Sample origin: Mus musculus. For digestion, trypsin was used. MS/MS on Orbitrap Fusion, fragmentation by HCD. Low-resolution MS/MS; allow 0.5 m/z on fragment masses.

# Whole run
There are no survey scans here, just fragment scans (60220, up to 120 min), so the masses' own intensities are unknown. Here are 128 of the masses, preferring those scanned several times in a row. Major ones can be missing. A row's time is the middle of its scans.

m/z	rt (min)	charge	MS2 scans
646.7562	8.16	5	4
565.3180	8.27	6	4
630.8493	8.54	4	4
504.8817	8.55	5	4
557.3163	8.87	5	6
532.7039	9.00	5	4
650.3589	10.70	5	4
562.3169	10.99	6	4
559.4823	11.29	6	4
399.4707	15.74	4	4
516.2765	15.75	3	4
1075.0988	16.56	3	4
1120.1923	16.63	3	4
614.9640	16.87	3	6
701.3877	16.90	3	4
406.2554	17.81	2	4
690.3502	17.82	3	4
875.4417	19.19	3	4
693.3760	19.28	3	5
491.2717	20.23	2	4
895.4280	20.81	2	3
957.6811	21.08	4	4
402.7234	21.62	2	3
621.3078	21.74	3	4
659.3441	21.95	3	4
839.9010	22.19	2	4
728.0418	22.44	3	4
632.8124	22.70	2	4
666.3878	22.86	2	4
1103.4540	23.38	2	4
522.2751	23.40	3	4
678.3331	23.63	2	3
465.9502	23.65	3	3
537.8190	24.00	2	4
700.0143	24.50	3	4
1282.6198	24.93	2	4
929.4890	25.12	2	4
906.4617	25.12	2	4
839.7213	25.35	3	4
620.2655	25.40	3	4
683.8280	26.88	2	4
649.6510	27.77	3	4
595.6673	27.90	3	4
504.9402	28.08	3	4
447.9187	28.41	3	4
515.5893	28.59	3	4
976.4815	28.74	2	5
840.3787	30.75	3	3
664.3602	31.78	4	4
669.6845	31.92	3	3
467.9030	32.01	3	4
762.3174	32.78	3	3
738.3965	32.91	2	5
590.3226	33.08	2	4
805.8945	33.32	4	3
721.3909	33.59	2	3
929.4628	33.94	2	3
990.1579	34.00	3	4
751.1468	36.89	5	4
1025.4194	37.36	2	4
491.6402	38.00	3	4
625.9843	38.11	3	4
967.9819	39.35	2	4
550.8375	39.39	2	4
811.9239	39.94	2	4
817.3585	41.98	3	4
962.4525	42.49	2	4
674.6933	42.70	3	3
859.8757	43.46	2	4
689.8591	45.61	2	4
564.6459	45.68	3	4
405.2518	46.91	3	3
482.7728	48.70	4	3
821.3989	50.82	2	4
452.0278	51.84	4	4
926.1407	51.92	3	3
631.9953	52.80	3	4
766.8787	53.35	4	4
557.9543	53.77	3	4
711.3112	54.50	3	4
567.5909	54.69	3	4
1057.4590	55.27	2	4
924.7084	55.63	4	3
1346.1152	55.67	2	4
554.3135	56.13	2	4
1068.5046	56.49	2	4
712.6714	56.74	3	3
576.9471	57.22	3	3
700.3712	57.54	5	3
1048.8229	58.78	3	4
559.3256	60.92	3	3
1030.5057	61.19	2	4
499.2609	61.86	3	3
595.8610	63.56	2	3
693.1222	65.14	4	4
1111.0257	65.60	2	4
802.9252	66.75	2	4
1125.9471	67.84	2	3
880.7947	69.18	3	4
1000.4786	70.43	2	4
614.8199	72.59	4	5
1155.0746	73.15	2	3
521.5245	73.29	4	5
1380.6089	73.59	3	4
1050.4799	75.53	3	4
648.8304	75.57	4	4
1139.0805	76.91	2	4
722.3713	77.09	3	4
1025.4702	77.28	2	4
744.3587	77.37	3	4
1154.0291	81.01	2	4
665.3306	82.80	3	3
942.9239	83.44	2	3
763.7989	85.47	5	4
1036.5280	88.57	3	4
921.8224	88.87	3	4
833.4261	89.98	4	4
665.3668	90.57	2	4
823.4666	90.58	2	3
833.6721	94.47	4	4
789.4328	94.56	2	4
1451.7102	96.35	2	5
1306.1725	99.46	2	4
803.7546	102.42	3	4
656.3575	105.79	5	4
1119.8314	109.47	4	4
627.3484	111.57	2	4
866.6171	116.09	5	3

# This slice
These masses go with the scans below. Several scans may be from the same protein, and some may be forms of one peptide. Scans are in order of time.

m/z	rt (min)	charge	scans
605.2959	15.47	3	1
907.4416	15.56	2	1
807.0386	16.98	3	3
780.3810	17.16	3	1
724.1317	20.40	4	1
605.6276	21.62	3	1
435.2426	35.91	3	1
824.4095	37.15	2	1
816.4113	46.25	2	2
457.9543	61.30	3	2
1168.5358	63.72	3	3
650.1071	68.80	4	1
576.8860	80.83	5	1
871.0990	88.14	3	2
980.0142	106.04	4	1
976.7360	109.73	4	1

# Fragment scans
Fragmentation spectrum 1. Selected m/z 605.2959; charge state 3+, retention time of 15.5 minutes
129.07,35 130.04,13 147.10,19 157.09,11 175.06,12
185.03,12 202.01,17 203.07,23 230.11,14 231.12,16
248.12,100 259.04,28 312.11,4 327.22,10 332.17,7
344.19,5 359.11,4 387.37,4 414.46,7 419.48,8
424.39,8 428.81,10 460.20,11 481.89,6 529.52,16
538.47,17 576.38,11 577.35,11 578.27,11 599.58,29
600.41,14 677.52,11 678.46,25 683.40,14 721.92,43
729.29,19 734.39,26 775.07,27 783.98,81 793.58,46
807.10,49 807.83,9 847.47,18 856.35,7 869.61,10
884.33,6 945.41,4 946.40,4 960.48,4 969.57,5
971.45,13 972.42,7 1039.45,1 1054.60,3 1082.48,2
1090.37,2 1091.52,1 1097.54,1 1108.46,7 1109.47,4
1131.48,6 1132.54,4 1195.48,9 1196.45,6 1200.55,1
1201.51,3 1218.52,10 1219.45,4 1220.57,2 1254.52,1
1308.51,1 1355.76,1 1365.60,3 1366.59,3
Sequence: SNGLSHSWSERIPDTK
Estimated confidence: 0.90
Interpreted peaks: 129.07 [y1-H2O], 147.10 [y1], 185.03 [b2-NH3], 202.01 [b2], 230.11 [y2-H2O or b5²⁺], 231.12 [y2-NH3 or a3], 248.12 [y2], 259.04 [b3], 344.19 [a4], 460.20 [y4], 538.47 [y14³⁺], 576.38 [y15³⁺], 578.27 [b6-H2O], 599.58 [prec-H2O³⁺], 678.46 [y11²⁺], 683.40 [b7], 721.92 [y12²⁺], 729.29 [y6], 783.98 [b14²⁺], 807.10 [y14²⁺], 945.41 [y8], 1131.48 [y9], 1132.54 [y9 13C], 1201.51 [y10-NH3], 1218.52 [y10], 1219.45 [y10 13C]

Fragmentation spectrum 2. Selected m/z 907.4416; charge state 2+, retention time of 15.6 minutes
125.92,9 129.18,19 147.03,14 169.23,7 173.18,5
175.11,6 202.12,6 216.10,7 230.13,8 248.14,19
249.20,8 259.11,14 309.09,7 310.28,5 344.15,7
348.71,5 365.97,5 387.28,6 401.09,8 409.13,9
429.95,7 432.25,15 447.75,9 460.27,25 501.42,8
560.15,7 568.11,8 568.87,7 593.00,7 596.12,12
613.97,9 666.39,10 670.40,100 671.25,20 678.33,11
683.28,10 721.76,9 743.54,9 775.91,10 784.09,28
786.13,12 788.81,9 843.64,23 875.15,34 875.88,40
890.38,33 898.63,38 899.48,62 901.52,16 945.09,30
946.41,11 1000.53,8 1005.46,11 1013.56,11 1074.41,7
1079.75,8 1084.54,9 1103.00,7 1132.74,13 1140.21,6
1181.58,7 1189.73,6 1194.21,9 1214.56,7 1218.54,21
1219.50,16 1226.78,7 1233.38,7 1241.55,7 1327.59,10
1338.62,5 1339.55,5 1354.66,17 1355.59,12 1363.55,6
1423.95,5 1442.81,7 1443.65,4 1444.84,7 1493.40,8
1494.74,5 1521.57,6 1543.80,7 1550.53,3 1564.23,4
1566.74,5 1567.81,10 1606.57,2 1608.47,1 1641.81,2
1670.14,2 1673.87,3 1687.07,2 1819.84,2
The same neutral mass as scan 1, at another charge and at about the same time. Shared peaks include scan 1's b14²⁺, y1, y2, y4, y8, y10, y11²⁺ and y12²⁺.
Sequence: SNGLSHSWSERIPDTK
Estimated confidence: 0.99
Interpreted peaks: 129.18 [y1-H2O], 147.03 [y1], 202.12 [b2], 230.13 [y2-H2O], 248.14 [y2], 259.11 [b3], 344.15 [a4], 460.27 [y4], 568.11 [a6], 596.12 [b6], 666.39 [b7-NH3], 678.33 [y11²⁺], 683.28 [b7], 721.76 [y12²⁺], 784.09 [b14²⁺], 898.63 [prec-H2O²⁺], 945.09 [y8], 1218.54 [y10], 1219.50 [y10 13C], 1241.55 [b11], 1338.62 [y11-NH3], 1339.55 [y11-NH3 13C], 1354.66 [b12], 1442.81 [y12], 1443.65 [y12 13C], 1566.74 [b14]

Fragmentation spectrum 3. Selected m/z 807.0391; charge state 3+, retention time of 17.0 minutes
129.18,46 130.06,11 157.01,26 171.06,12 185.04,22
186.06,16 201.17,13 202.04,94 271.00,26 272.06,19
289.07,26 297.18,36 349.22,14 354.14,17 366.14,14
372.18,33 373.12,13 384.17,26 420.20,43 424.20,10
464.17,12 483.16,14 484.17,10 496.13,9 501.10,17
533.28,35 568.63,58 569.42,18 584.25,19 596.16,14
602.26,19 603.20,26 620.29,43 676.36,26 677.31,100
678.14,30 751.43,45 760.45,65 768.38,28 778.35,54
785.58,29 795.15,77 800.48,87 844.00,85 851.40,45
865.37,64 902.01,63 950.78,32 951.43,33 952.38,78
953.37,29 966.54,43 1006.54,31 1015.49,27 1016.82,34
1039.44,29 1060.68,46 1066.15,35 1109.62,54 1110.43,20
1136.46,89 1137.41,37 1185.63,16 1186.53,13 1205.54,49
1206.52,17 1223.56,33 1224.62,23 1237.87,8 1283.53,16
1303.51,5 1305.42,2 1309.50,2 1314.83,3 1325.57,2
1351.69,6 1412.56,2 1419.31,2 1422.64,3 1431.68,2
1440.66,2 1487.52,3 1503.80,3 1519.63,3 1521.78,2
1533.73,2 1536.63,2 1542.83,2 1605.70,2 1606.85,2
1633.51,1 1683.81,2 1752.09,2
Sequence: SNSTETLS[Phospho]PAKSPSSSTGSIASSR
Estimated confidence: 0.95
Interpreted peaks: 157.01 [y1-H2O], 185.04 [b2-NH3], 202.04 [b2], 271.00 [b3-H2O], 289.07 [b3], 349.22 [y3], 420.20 [y4], 501.10 [b5-H2O], 533.28 [y5], 568.63 [y12²⁺], 602.26 [y6-H2O or b6-H2O], 620.29 [y6], 676.36 [y14²⁺], 677.31 [y7], 678.14 [y7 13C], 760.45 [y16²⁺], 778.35 [y8], 795.15 [y17-H3PO4²⁺], 844.00 [y17²⁺], 851.40 [b18-H3PO4²⁺ or y18-H3PO4²⁺], 865.37 [y9], 902.01 [y19-H3PO4²⁺], 950.78 [y19²⁺], 952.38 [y10], 953.37 [y10 13C], 966.54 [y20-H3PO4²⁺], 1015.49 [y20²⁺], 1039.44 [y11], 1060.68 [y22-H3PO4²⁺], 1066.15 [y21²⁺], 1109.62 [y22²⁺], 1136.46 [y12], 1137.41 [y12 13C], 1185.63 [b12-H3PO4], 1186.53 [b12-H3PO4 13C], 1223.56 [y13], 1224.62 [y13 13C], 1283.53 [b12], 1351.69 [y14], 1422.64 [y15], 1519.63 [y16], 1536.63 [b15-H2O]

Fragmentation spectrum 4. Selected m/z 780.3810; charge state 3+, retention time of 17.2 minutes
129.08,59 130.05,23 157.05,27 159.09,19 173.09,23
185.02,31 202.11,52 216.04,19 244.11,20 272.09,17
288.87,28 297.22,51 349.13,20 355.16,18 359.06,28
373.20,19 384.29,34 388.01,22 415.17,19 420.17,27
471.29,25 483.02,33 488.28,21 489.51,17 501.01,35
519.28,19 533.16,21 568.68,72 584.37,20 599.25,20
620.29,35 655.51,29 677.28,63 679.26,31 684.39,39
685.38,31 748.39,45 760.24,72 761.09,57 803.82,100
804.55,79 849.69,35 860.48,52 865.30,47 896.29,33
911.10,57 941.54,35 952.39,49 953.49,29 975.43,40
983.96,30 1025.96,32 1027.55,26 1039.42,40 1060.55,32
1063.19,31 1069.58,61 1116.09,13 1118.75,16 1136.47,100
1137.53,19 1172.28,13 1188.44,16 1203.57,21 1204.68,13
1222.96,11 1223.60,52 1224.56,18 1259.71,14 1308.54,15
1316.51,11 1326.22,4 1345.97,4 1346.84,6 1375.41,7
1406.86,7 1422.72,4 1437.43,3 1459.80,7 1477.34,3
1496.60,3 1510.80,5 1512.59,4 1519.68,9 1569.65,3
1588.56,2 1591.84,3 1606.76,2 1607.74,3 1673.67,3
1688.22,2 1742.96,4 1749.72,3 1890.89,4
Against scan 3, this peptide measures about 79.97 Da lighter. The peaks in common include scan 3's y10, y11, y12, y12²⁺, y13, y15, y16 and y16²⁺. Moved by the same mass, divided by the ion's charge: scan 3's b12 to 1203.57, y17²⁺ to 803.82, y19²⁺ to 911.10, y20²⁺ to 975.43, y21²⁺ to 1025.96.
Sequence: SNSTETLSPAKSPSSSTGSIASSR
Estimated confidence: 0.99
Interpreted peaks: 157.05 [y1-H2O], 185.02 [b2-NH3], 202.11 [b2], 244.11 [y2-H2O], 272.09 [b3-NH3], 349.13 [y3], 420.17 [y4], 519.28 [b5], 533.16 [y5], 568.68 [y12²⁺], 620.29 [y6], 677.28 [y7], 684.39 [y21³⁺], 760.24 [y16²⁺], 803.82 [y17²⁺], 860.48 [y18²⁺ or b18²⁺], 865.30 [y9], 911.10 [y19²⁺], 952.39 [y10], 953.49 [y10 13C], 975.43 [y20²⁺], 1025.96 [y21²⁺], 1039.42 [y11], 1069.58 [y22²⁺], 1136.47 [y12], 1137.53 [y12 13C], 1203.57 [b12], 1204.68 [b12 13C], 1223.60 [y13], 1224.56 [y13 13C], 1422.72 [y15], 1519.68 [y16], 1606.76 [y17]

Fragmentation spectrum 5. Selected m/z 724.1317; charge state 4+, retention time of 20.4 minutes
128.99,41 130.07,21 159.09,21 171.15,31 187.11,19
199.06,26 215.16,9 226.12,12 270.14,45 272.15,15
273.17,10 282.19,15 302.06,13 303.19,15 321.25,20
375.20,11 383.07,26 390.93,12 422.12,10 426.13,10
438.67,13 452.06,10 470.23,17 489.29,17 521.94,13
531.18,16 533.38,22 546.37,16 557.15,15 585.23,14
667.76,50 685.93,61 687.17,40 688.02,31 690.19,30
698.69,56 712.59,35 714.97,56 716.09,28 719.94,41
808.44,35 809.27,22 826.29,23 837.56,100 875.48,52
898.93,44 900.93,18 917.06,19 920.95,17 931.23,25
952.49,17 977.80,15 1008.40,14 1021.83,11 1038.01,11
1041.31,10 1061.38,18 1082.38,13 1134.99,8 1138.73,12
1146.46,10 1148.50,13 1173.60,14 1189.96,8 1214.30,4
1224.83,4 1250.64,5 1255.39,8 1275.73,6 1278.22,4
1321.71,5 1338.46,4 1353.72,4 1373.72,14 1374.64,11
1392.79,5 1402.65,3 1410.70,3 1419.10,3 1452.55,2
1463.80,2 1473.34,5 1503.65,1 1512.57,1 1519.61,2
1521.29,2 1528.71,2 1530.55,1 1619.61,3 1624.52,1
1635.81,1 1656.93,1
Sequence: TPALSPQRPLTTQQPQSGTLKEPDSSK at M+1
Estimated confidence: 0.70
Alternative assignments: TPALSPQRPLTTQ[Deamidated]QPQSGTLKEPDSSK (prob. 0.15); another sequence or form (prob. 0.15)
The extra dalton could be deamidation or an isotope peak.
Interpreted peaks for the leading candidate: 128.99 [y1-H2O], 171.15 [a2], 199.06 [b2], 270.14 [b3], 303.19 [y3-H2O], 321.25 [y3], 383.07 [b4], 426.13 [b8²⁺], 470.23 [b5], 531.18 [y10²⁺ or b10²⁺], 533.38 [y5], 808.44 [y22³⁺], 837.56 [y23³⁺], 875.48 [y24³⁺], 898.93 [y25³⁺], 1021.83 [y19²⁺], 1061.38 [y10], 1148.50 [y11], 1373.72 [y13 or b26²⁺]

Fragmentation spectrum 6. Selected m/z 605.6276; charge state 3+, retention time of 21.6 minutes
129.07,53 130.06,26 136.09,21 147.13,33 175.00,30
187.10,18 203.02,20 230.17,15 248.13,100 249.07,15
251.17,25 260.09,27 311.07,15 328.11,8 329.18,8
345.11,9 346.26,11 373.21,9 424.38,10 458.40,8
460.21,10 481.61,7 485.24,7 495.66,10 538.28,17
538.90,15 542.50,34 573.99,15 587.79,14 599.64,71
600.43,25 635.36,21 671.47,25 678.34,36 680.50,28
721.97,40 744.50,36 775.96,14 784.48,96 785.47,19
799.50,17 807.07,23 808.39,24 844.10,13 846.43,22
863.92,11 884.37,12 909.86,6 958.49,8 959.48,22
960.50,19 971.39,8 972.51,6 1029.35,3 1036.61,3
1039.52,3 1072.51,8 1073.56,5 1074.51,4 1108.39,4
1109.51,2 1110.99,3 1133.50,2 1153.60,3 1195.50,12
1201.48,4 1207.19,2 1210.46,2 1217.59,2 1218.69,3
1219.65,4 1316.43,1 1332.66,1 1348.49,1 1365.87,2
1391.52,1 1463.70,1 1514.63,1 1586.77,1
Relative to scan 2, the neutral mass is about 0.99 Da heavier. Shared peaks include that scan's b14²⁺, y1, y2, y10 and y12²⁺.
Sequence: SN[Deamidated]GLSHSWSERIPDTK
Estimated confidence: 0.95
Interpreted peaks: 129.07 [y1-H2O], 147.13 [y1], 175.00 [a2], 187.10 [b4²⁺], 203.02 [b2], 230.17 [y2-H2O], 248.13 [y2], 260.09 [b3], 345.11 [y3-H2O or a4], 346.26 [y3-NH3], 373.21 [b4], 460.21 [y4 or b5], 481.61 [y12³⁺], 538.28 [y14³⁺], 599.64 [prec-H2O³⁺], 678.34 [y11²⁺ or b12²⁺], 721.97 [y12²⁺], 784.48 [b14²⁺], 807.07 [y14²⁺], 1201.48 [y10-NH3], 1218.69 [y10]

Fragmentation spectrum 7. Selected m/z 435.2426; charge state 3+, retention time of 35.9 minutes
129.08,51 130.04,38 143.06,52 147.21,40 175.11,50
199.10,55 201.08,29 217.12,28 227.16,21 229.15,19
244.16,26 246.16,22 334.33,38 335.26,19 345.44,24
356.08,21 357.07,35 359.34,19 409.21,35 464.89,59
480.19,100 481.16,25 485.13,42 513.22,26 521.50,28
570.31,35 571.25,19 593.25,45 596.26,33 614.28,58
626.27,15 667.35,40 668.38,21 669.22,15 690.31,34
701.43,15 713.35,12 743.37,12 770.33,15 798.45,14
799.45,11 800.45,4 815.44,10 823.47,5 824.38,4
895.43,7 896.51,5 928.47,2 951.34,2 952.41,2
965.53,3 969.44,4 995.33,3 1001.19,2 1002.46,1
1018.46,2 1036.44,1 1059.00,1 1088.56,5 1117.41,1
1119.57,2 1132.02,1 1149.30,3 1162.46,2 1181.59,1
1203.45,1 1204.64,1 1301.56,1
Sequence: DARGLTPLAYAR
Estimated confidence: 0.99
Interpreted peaks: 175.11 [y1], 201.08 [b4²⁺], 229.15 [y2-NH3], 246.16 [y2], 345.44 [y6²⁺], 356.08 [b7²⁺], 409.21 [y3], 480.19 [y4], 513.22 [b5], 593.25 [y5], 596.26 [b6-H2O], 614.28 [b6], 690.31 [y6], 895.43 [b9]

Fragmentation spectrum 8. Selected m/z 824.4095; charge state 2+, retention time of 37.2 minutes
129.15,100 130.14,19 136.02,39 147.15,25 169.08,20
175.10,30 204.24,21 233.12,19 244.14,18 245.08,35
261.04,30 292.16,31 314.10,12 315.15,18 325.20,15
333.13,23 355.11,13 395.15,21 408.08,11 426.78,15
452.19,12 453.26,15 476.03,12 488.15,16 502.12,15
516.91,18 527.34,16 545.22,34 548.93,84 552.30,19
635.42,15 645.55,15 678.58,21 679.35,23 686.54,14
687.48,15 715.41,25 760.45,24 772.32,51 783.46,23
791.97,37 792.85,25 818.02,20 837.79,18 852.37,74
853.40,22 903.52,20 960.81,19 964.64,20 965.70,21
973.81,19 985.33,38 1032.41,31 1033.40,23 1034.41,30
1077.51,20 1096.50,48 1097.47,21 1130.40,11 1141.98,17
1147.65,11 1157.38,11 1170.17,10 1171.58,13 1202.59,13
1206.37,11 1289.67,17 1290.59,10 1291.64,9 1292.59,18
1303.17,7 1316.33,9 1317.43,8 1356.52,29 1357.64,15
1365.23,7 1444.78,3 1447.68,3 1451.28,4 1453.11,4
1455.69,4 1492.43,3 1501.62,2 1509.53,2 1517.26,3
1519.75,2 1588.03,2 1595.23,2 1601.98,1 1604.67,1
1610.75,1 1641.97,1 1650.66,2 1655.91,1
Sequence: KYPYPM[Oxidation]PPLPDEGK
Estimated confidence: 0.99
Interpreted peaks: 129.15 [y1-H2O], 136.02 [imm(Y)], 147.15 [y1], 204.24 [y2], 292.16 [b2], 315.15 [y3-H2O], 333.13 [y3], 426.78 [y8²⁺], 545.22 [y5], 548.93 [y10²⁺], 552.30 [b4], 760.45 [y13²⁺], 852.37 [y8], 853.40 [y8 13C], 1096.50 [y10], 1097.47 [y10 13C], 1356.52 [y12], 1357.64 [y12 13C], 1444.78 [b12], 1519.75 [y13]

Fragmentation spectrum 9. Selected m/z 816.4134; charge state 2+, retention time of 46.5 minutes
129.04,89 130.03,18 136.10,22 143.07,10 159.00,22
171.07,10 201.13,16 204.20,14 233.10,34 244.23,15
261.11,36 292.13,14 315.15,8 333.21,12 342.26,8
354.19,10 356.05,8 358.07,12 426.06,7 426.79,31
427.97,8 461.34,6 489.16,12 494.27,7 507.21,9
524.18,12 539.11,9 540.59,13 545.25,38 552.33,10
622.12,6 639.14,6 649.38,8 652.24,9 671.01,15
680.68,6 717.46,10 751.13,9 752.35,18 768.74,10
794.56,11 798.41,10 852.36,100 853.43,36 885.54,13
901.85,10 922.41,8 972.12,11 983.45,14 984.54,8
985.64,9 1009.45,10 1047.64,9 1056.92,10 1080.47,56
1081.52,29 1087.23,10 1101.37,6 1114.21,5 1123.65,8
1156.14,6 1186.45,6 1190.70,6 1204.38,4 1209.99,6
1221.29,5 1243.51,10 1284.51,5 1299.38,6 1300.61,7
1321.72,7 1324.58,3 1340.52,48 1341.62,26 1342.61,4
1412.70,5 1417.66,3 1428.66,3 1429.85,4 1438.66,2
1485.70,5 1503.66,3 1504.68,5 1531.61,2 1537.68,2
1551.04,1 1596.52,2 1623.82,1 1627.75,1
Against scan 8, this peptide measures about 15.99 Da lighter. Recurring here: scan 8's b2, b4, y2, y3, y5, y8 and y8²⁺. Shifted by that mass: that scan's b12 to 1428.66, y10 to 1080.47, y12 to 1340.52, y13 to 1503.66.
Sequence: KYPYPMPPLPDEGK
Estimated confidence: 0.99
Interpreted peaks: 129.04 [y1-H2O], 136.10 [imm(Y)], 204.20 [y2], 292.13 [b2], 315.15 [y3-H2O], 333.21 [y3], 426.79 [y8²⁺], 524.18 [a4], 545.25 [y5], 552.33 [b4], 649.38 [b5], 671.01 [y12²⁺], 752.35 [a6 or y13²⁺], 852.36 [y8], 853.43 [y8 13C], 983.45 [y9], 984.54 [y9 13C], 1080.47 [y10], 1081.52 [y10 13C], 1243.51 [y11], 1340.52 [y12], 1341.62 [y12 13C], 1428.66 [b12], 1503.66 [y13]

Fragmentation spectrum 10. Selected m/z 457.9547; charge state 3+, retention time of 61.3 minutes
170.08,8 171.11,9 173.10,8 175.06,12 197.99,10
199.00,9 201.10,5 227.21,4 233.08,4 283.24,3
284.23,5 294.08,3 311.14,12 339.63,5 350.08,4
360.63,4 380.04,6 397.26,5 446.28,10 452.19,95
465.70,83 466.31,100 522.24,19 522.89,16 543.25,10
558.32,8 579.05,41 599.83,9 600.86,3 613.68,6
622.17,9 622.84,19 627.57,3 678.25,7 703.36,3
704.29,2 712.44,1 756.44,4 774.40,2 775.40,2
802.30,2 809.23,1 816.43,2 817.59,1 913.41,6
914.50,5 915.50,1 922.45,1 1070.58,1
Sequence: QSIIPLRLIYR
Estimated confidence: 0.99
Interpreted peaks: 175.06 [y1], 197.99 [b2-H2O], 311.14 [b3-H2O or y7³⁺], 360.63 [y5²⁺], 452.19 [prec-H2O³⁺], 465.70 [y7²⁺], 522.24 [y8²⁺ or b5-NH3], 579.05 [y9²⁺], 599.83 [b10²⁺], 622.84 [y10²⁺]

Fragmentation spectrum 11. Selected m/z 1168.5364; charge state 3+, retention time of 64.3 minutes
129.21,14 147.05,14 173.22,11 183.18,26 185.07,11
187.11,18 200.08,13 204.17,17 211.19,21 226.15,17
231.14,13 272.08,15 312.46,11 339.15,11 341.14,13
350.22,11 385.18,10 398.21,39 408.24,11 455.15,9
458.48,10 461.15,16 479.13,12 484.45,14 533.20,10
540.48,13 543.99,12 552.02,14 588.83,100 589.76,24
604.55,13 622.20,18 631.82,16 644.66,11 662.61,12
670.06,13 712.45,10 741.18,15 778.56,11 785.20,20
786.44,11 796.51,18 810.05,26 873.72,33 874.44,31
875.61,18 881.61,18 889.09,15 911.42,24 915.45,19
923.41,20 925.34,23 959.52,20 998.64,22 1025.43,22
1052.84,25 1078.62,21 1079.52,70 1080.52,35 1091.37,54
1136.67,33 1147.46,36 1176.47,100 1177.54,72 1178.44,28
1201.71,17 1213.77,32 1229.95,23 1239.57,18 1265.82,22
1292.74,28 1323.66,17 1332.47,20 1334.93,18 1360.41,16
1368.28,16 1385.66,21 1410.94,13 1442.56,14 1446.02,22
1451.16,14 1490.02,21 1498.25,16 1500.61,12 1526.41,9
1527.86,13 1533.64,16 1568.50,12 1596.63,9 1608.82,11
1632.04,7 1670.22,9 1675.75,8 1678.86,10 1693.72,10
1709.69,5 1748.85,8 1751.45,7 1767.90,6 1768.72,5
Sequence: [Gln->pyro-Glu]-QLPQGDYVKKPGDGDSFYSDFPPGGSTNSASSSK
Estimated confidence: 0.90
Interpreted peaks: 147.05 [y1], 408.24 [y4], 461.15 [y5-H2O], 479.13 [y5], 540.48 [y12²⁺], 588.83 [y13²⁺], 622.20 [b6], 785.20 [b7], 874.44 [y26³⁺], 925.34 [y10], 1079.52 [y12], 1080.52 [y12 13C], 1091.37 [b20²⁺], 1176.47 [y13], 1177.54 [y13 13C], 1323.66 [y14], 1360.41 [y27²⁺], 1527.86 [y30²⁺], 1632.04 [y32-NH3²⁺], 1670.22 [b33-H2O²⁺]

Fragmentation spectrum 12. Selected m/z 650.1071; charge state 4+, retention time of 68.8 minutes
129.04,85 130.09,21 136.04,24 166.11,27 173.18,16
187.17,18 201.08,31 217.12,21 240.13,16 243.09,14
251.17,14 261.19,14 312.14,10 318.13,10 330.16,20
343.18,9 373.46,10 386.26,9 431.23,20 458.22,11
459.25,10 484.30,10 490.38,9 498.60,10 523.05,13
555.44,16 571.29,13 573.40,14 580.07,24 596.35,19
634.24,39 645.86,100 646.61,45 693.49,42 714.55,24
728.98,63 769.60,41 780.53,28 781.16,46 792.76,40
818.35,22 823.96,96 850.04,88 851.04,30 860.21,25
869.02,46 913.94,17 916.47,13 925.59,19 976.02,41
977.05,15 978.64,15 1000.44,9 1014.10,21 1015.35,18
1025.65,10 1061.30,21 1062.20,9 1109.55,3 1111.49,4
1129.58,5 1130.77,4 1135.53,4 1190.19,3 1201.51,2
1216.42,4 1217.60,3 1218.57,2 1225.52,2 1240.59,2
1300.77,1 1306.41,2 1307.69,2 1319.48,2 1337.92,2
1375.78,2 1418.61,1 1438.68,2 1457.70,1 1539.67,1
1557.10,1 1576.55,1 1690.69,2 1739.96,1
Sequence: TDLM[Oxidation]AVTLAQSLAHNVGIISDKRK
Estimated confidence: 0.99
Interpreted peaks: 129.04 [y1-H2O], 217.12 [b2], 312.14 [b3-H2O], 330.16 [b3], 431.23 [y3], 484.30 [y13³⁺], 634.24 [y11²⁺], 645.86 [prec-H2O⁴⁺], 769.60 [y14²⁺], 860.21 [y16-H2O²⁺], 869.02 [y16²⁺], 916.47 [y8], 925.59 [y17²⁺], 976.02 [y18²⁺], 1025.65 [y19²⁺], 1061.30 [y20²⁺], 1111.49 [y10-H2O]

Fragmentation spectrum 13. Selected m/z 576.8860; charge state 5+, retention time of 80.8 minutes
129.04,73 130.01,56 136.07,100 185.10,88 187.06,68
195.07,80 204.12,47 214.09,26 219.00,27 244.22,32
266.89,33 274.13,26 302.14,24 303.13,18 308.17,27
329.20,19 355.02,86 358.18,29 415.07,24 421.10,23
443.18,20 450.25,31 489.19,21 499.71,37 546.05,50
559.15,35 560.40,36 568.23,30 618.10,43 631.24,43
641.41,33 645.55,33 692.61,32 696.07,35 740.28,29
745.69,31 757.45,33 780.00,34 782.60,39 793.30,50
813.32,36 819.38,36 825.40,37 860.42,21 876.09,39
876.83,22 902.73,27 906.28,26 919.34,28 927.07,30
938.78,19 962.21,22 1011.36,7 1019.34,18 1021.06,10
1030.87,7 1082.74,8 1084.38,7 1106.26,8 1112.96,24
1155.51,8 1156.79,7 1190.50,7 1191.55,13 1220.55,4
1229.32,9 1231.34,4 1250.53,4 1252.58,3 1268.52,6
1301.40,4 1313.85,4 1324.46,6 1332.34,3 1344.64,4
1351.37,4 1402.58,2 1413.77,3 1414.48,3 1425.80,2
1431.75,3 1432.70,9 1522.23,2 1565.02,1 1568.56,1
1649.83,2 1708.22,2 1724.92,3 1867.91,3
Sequence: VIGHYSGEDATDAFRAFHLDLDFVGK
Estimated confidence: 0.99
Interpreted peaks: 129.04 [y1-H2O], 136.07 [imm(Y)], 185.10 [a2], 204.12 [y2], 329.20 [b6²⁺], 358.18 [b7²⁺], 450.25 [y4], 546.05 [y14³⁺], 618.10 [y16³⁺], 631.24 [y11²⁺], 793.30 [y7], 825.40 [y22³⁺ or b8-H2O], 860.42 [b23³⁺], 876.09 [y15²⁺], 906.28 [y8 or b25-H2O³⁺], 919.34 [b17²⁺], 962.21 [y17²⁺], 1011.36 [b10-H2O], 1019.34 [y18²⁺], 1084.38 [y19²⁺], 1112.96 [y20²⁺], 1190.50 [y10], 1565.02 [y13]

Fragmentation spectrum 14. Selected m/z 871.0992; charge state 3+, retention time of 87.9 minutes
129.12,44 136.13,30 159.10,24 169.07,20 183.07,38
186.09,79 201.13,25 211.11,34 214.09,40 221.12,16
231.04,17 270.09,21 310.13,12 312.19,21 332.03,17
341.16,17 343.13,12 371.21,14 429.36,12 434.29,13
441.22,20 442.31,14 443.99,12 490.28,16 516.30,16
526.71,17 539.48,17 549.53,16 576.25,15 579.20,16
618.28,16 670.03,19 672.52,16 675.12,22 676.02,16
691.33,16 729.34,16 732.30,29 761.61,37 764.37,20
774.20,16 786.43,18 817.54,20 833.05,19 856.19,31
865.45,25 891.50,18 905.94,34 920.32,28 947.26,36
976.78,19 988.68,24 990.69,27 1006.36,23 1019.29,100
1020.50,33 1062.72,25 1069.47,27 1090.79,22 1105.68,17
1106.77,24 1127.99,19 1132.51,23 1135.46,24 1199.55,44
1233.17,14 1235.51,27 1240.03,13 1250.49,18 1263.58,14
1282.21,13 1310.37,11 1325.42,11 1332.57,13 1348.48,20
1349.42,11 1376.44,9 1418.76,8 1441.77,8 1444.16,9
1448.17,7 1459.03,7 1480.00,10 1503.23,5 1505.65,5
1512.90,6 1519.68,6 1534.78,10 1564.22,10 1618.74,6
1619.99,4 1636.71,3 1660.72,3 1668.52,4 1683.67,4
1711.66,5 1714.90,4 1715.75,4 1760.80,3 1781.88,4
Sequence: NVEEETKYIELMIVNDHLM[Oxidation]FK
Estimated confidence: 0.99
Interpreted peaks: 129.12 [y1-H2O], 136.13 [imm(Y)], 186.09 [a2], 214.09 [b2], 221.12 [y3²⁺], 343.13 [b3], 441.22 [y3], 618.28 [b10²⁺], 675.12 [b11²⁺], 691.33 [y5], 833.05 [y20³⁺], 891.50 [y14²⁺], 920.32 [y7], 1006.36 [y16²⁺], 1019.29 [y8], 1132.51 [y9], 1135.46 [y18²⁺], 1199.55 [y19²⁺], 1233.17 [b20²⁺], 1235.51 [b10], 1240.03 [y20-H2O²⁺], 1263.58 [y10], 1348.48 [b11], 1349.42 [b11 13C], 1505.65 [y12], 1618.74 [y13], 1781.88 [y14]

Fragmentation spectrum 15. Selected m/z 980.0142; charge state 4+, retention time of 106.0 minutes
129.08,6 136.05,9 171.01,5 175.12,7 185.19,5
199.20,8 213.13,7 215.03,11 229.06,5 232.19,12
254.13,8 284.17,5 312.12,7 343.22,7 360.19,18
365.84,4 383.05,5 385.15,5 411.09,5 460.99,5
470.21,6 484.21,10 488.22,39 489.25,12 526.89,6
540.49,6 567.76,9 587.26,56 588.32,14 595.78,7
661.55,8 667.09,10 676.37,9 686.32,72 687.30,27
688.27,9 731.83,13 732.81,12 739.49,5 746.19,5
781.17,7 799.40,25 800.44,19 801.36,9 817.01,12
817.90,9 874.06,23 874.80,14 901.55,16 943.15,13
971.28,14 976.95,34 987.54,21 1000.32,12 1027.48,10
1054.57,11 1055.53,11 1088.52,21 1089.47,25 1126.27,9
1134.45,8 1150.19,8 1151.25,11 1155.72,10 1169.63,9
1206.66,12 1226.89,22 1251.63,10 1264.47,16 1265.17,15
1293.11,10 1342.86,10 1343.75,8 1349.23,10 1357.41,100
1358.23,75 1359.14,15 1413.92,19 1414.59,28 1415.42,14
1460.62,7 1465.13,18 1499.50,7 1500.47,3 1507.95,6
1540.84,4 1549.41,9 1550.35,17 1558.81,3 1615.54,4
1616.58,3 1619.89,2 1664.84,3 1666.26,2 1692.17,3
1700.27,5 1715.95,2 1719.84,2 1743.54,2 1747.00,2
Sequence: RDVLCGYLLCTNIGNIPRLGELDGEITSTLVVQQGR at M+1
Estimated confidence: 0.65
Alternative assignments: RDVLCGYLLCTNIGNIPRLGELDGEITSTLVVQ[Deamidated]QGR (prob. 0.15); another sequence or form (prob. 0.20)
Interpreted peaks for the leading candidate: 129.08 [a1], 136.05 [imm(Y)], 175.12 [y1], 215.03 [y2-NH3], 232.19 [y2], 254.13 [b2-H2O], 360.19 [y3], 470.21 [y4-H2O], 484.21 [b4], 488.22 [y4], 489.25 [y4 13C], 587.26 [y5 or b5], 676.37 [b12²⁺], 686.32 [y6], 687.30 [y6 13C], 799.40 [y7], 901.55 [y17²⁺], 987.54 [y9], 1088.52 [y10], 1151.25 [b21²⁺], 1226.89 [y23²⁺], 1265.17 [b23²⁺], 1349.23 [b25-H2O²⁺], 1414.59 [b26²⁺], 1465.13 [b27²⁺], 1550.35 [b29-H2O²⁺]

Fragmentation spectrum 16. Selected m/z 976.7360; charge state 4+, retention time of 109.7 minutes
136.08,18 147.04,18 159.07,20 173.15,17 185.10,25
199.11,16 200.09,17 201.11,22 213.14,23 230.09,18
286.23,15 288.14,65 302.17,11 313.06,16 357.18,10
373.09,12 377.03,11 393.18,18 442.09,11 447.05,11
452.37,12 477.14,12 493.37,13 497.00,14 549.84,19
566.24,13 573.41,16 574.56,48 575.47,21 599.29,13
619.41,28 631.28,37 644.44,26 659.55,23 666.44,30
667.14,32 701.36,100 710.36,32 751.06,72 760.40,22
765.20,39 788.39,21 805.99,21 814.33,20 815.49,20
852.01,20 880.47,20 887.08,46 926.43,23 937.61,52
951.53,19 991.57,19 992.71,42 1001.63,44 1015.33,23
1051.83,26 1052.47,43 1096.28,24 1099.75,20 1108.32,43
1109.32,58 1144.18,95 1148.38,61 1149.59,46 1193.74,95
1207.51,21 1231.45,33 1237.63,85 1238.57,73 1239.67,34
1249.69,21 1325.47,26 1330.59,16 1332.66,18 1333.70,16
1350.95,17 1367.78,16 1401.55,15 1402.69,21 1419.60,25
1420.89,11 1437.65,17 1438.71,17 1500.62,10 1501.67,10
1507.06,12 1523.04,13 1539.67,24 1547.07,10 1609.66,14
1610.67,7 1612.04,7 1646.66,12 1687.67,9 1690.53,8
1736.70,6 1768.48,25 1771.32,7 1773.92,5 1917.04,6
Sequence: VENHYDFQDIASVVALTQTYATAEPFIDAKYDIR
Estimated confidence: 0.99
Interpreted peaks: 136.08 [imm(Y)], 201.11 [a2], 288.14 [y2], 566.24 [y4], 574.56 [b9²⁺], 619.41 [y10²⁺], 631.28 [b10²⁺], 667.14 [b11²⁺], 710.36 [b12²⁺], 765.20 [y6], 880.47 [y7], 887.08 [y15²⁺], 937.61 [y16²⁺], 1001.63 [y17²⁺], 1015.33 [b8-H2O], 1052.47 [y18²⁺], 1108.32 [y19²⁺], 1144.18 [y20²⁺], 1148.38 [b9 or b20²⁺], 1193.74 [y21²⁺], 1237.63 [y10], 1238.57 [y10 13C], 1332.66 [b11], 1333.70 [b11 13C], 1401.55 [b12-H2O], 1419.60 [b12], 1437.65 [y12], 1438.71 [y12 13C], 1500.62 [b13-H2O or y27²⁺], 1501.67 [b13-NH3], 1609.66 [y14], 1610.67 [y14 13C], 1773.92 [a16]

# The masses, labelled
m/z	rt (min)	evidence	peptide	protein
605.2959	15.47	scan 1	SNGLSHSWSERIPDTK	Adam22
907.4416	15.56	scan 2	SNGLSHSWSERIPDTK	Adam22
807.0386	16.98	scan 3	SNSTETLS[Phospho]PAKSPSSSTGSIASSR	Adam22
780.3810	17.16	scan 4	SNSTETLSPAKSPSSSTGSIASSR	Adam22
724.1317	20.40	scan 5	TPALSPQRPLTTQQPQSGTLKEPDSSK at M+1 (uncertain)	Syn2, if the peptide is right
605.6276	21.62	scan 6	SN[Deamidated]GLSHSWSERIPDTK	Adam22
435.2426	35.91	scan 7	DARGLTPLAYAR	Agap3
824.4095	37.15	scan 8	KYPYPM[Oxidation]PPLPDEGK	Adam22
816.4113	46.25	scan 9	KYPYPMPPLPDEGK	Adam22
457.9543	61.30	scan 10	QSIIPLRLIYR	Adam22
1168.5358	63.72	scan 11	[Gln->pyro-Glu]-QLPQGDYVKKPGDGDSFYSDFPPGGSTNSASSSK	Adam22
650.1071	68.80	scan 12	TDLM[Oxidation]AVTLAQSLAHNVGIISDKRK	Adam22
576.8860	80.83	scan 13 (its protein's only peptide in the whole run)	VIGHYSGEDATDAFRAFHLDLDFVGK	Fads2 (rests on one peptide)
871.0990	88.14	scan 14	NVEEETKYIELMIVNDHLM[Oxidation]FK	Adam22
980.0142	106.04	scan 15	RDVLCGYLLCTNIGNIPRLGELDGEITSTLVVQQGR at M+1 (uncertain)	Adam22, if the peptide is right
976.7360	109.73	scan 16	VENHYDFQDIASVVALTQTYATAEPFIDAKYDIR	Syn2

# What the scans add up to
- Scans 1, 2, 3, 4, 6, 8, 9, 10, 11, 12 and 14: 7 peptides of Disintegrin and metalloproteinase domain-containing protein 22 (Adam22, Q9R1V6). These scans cover residues 46-56, 231-251, 361-384, 766-799, 802-817 and 853-890 of its 904 residues. Scan 15 may belong here too.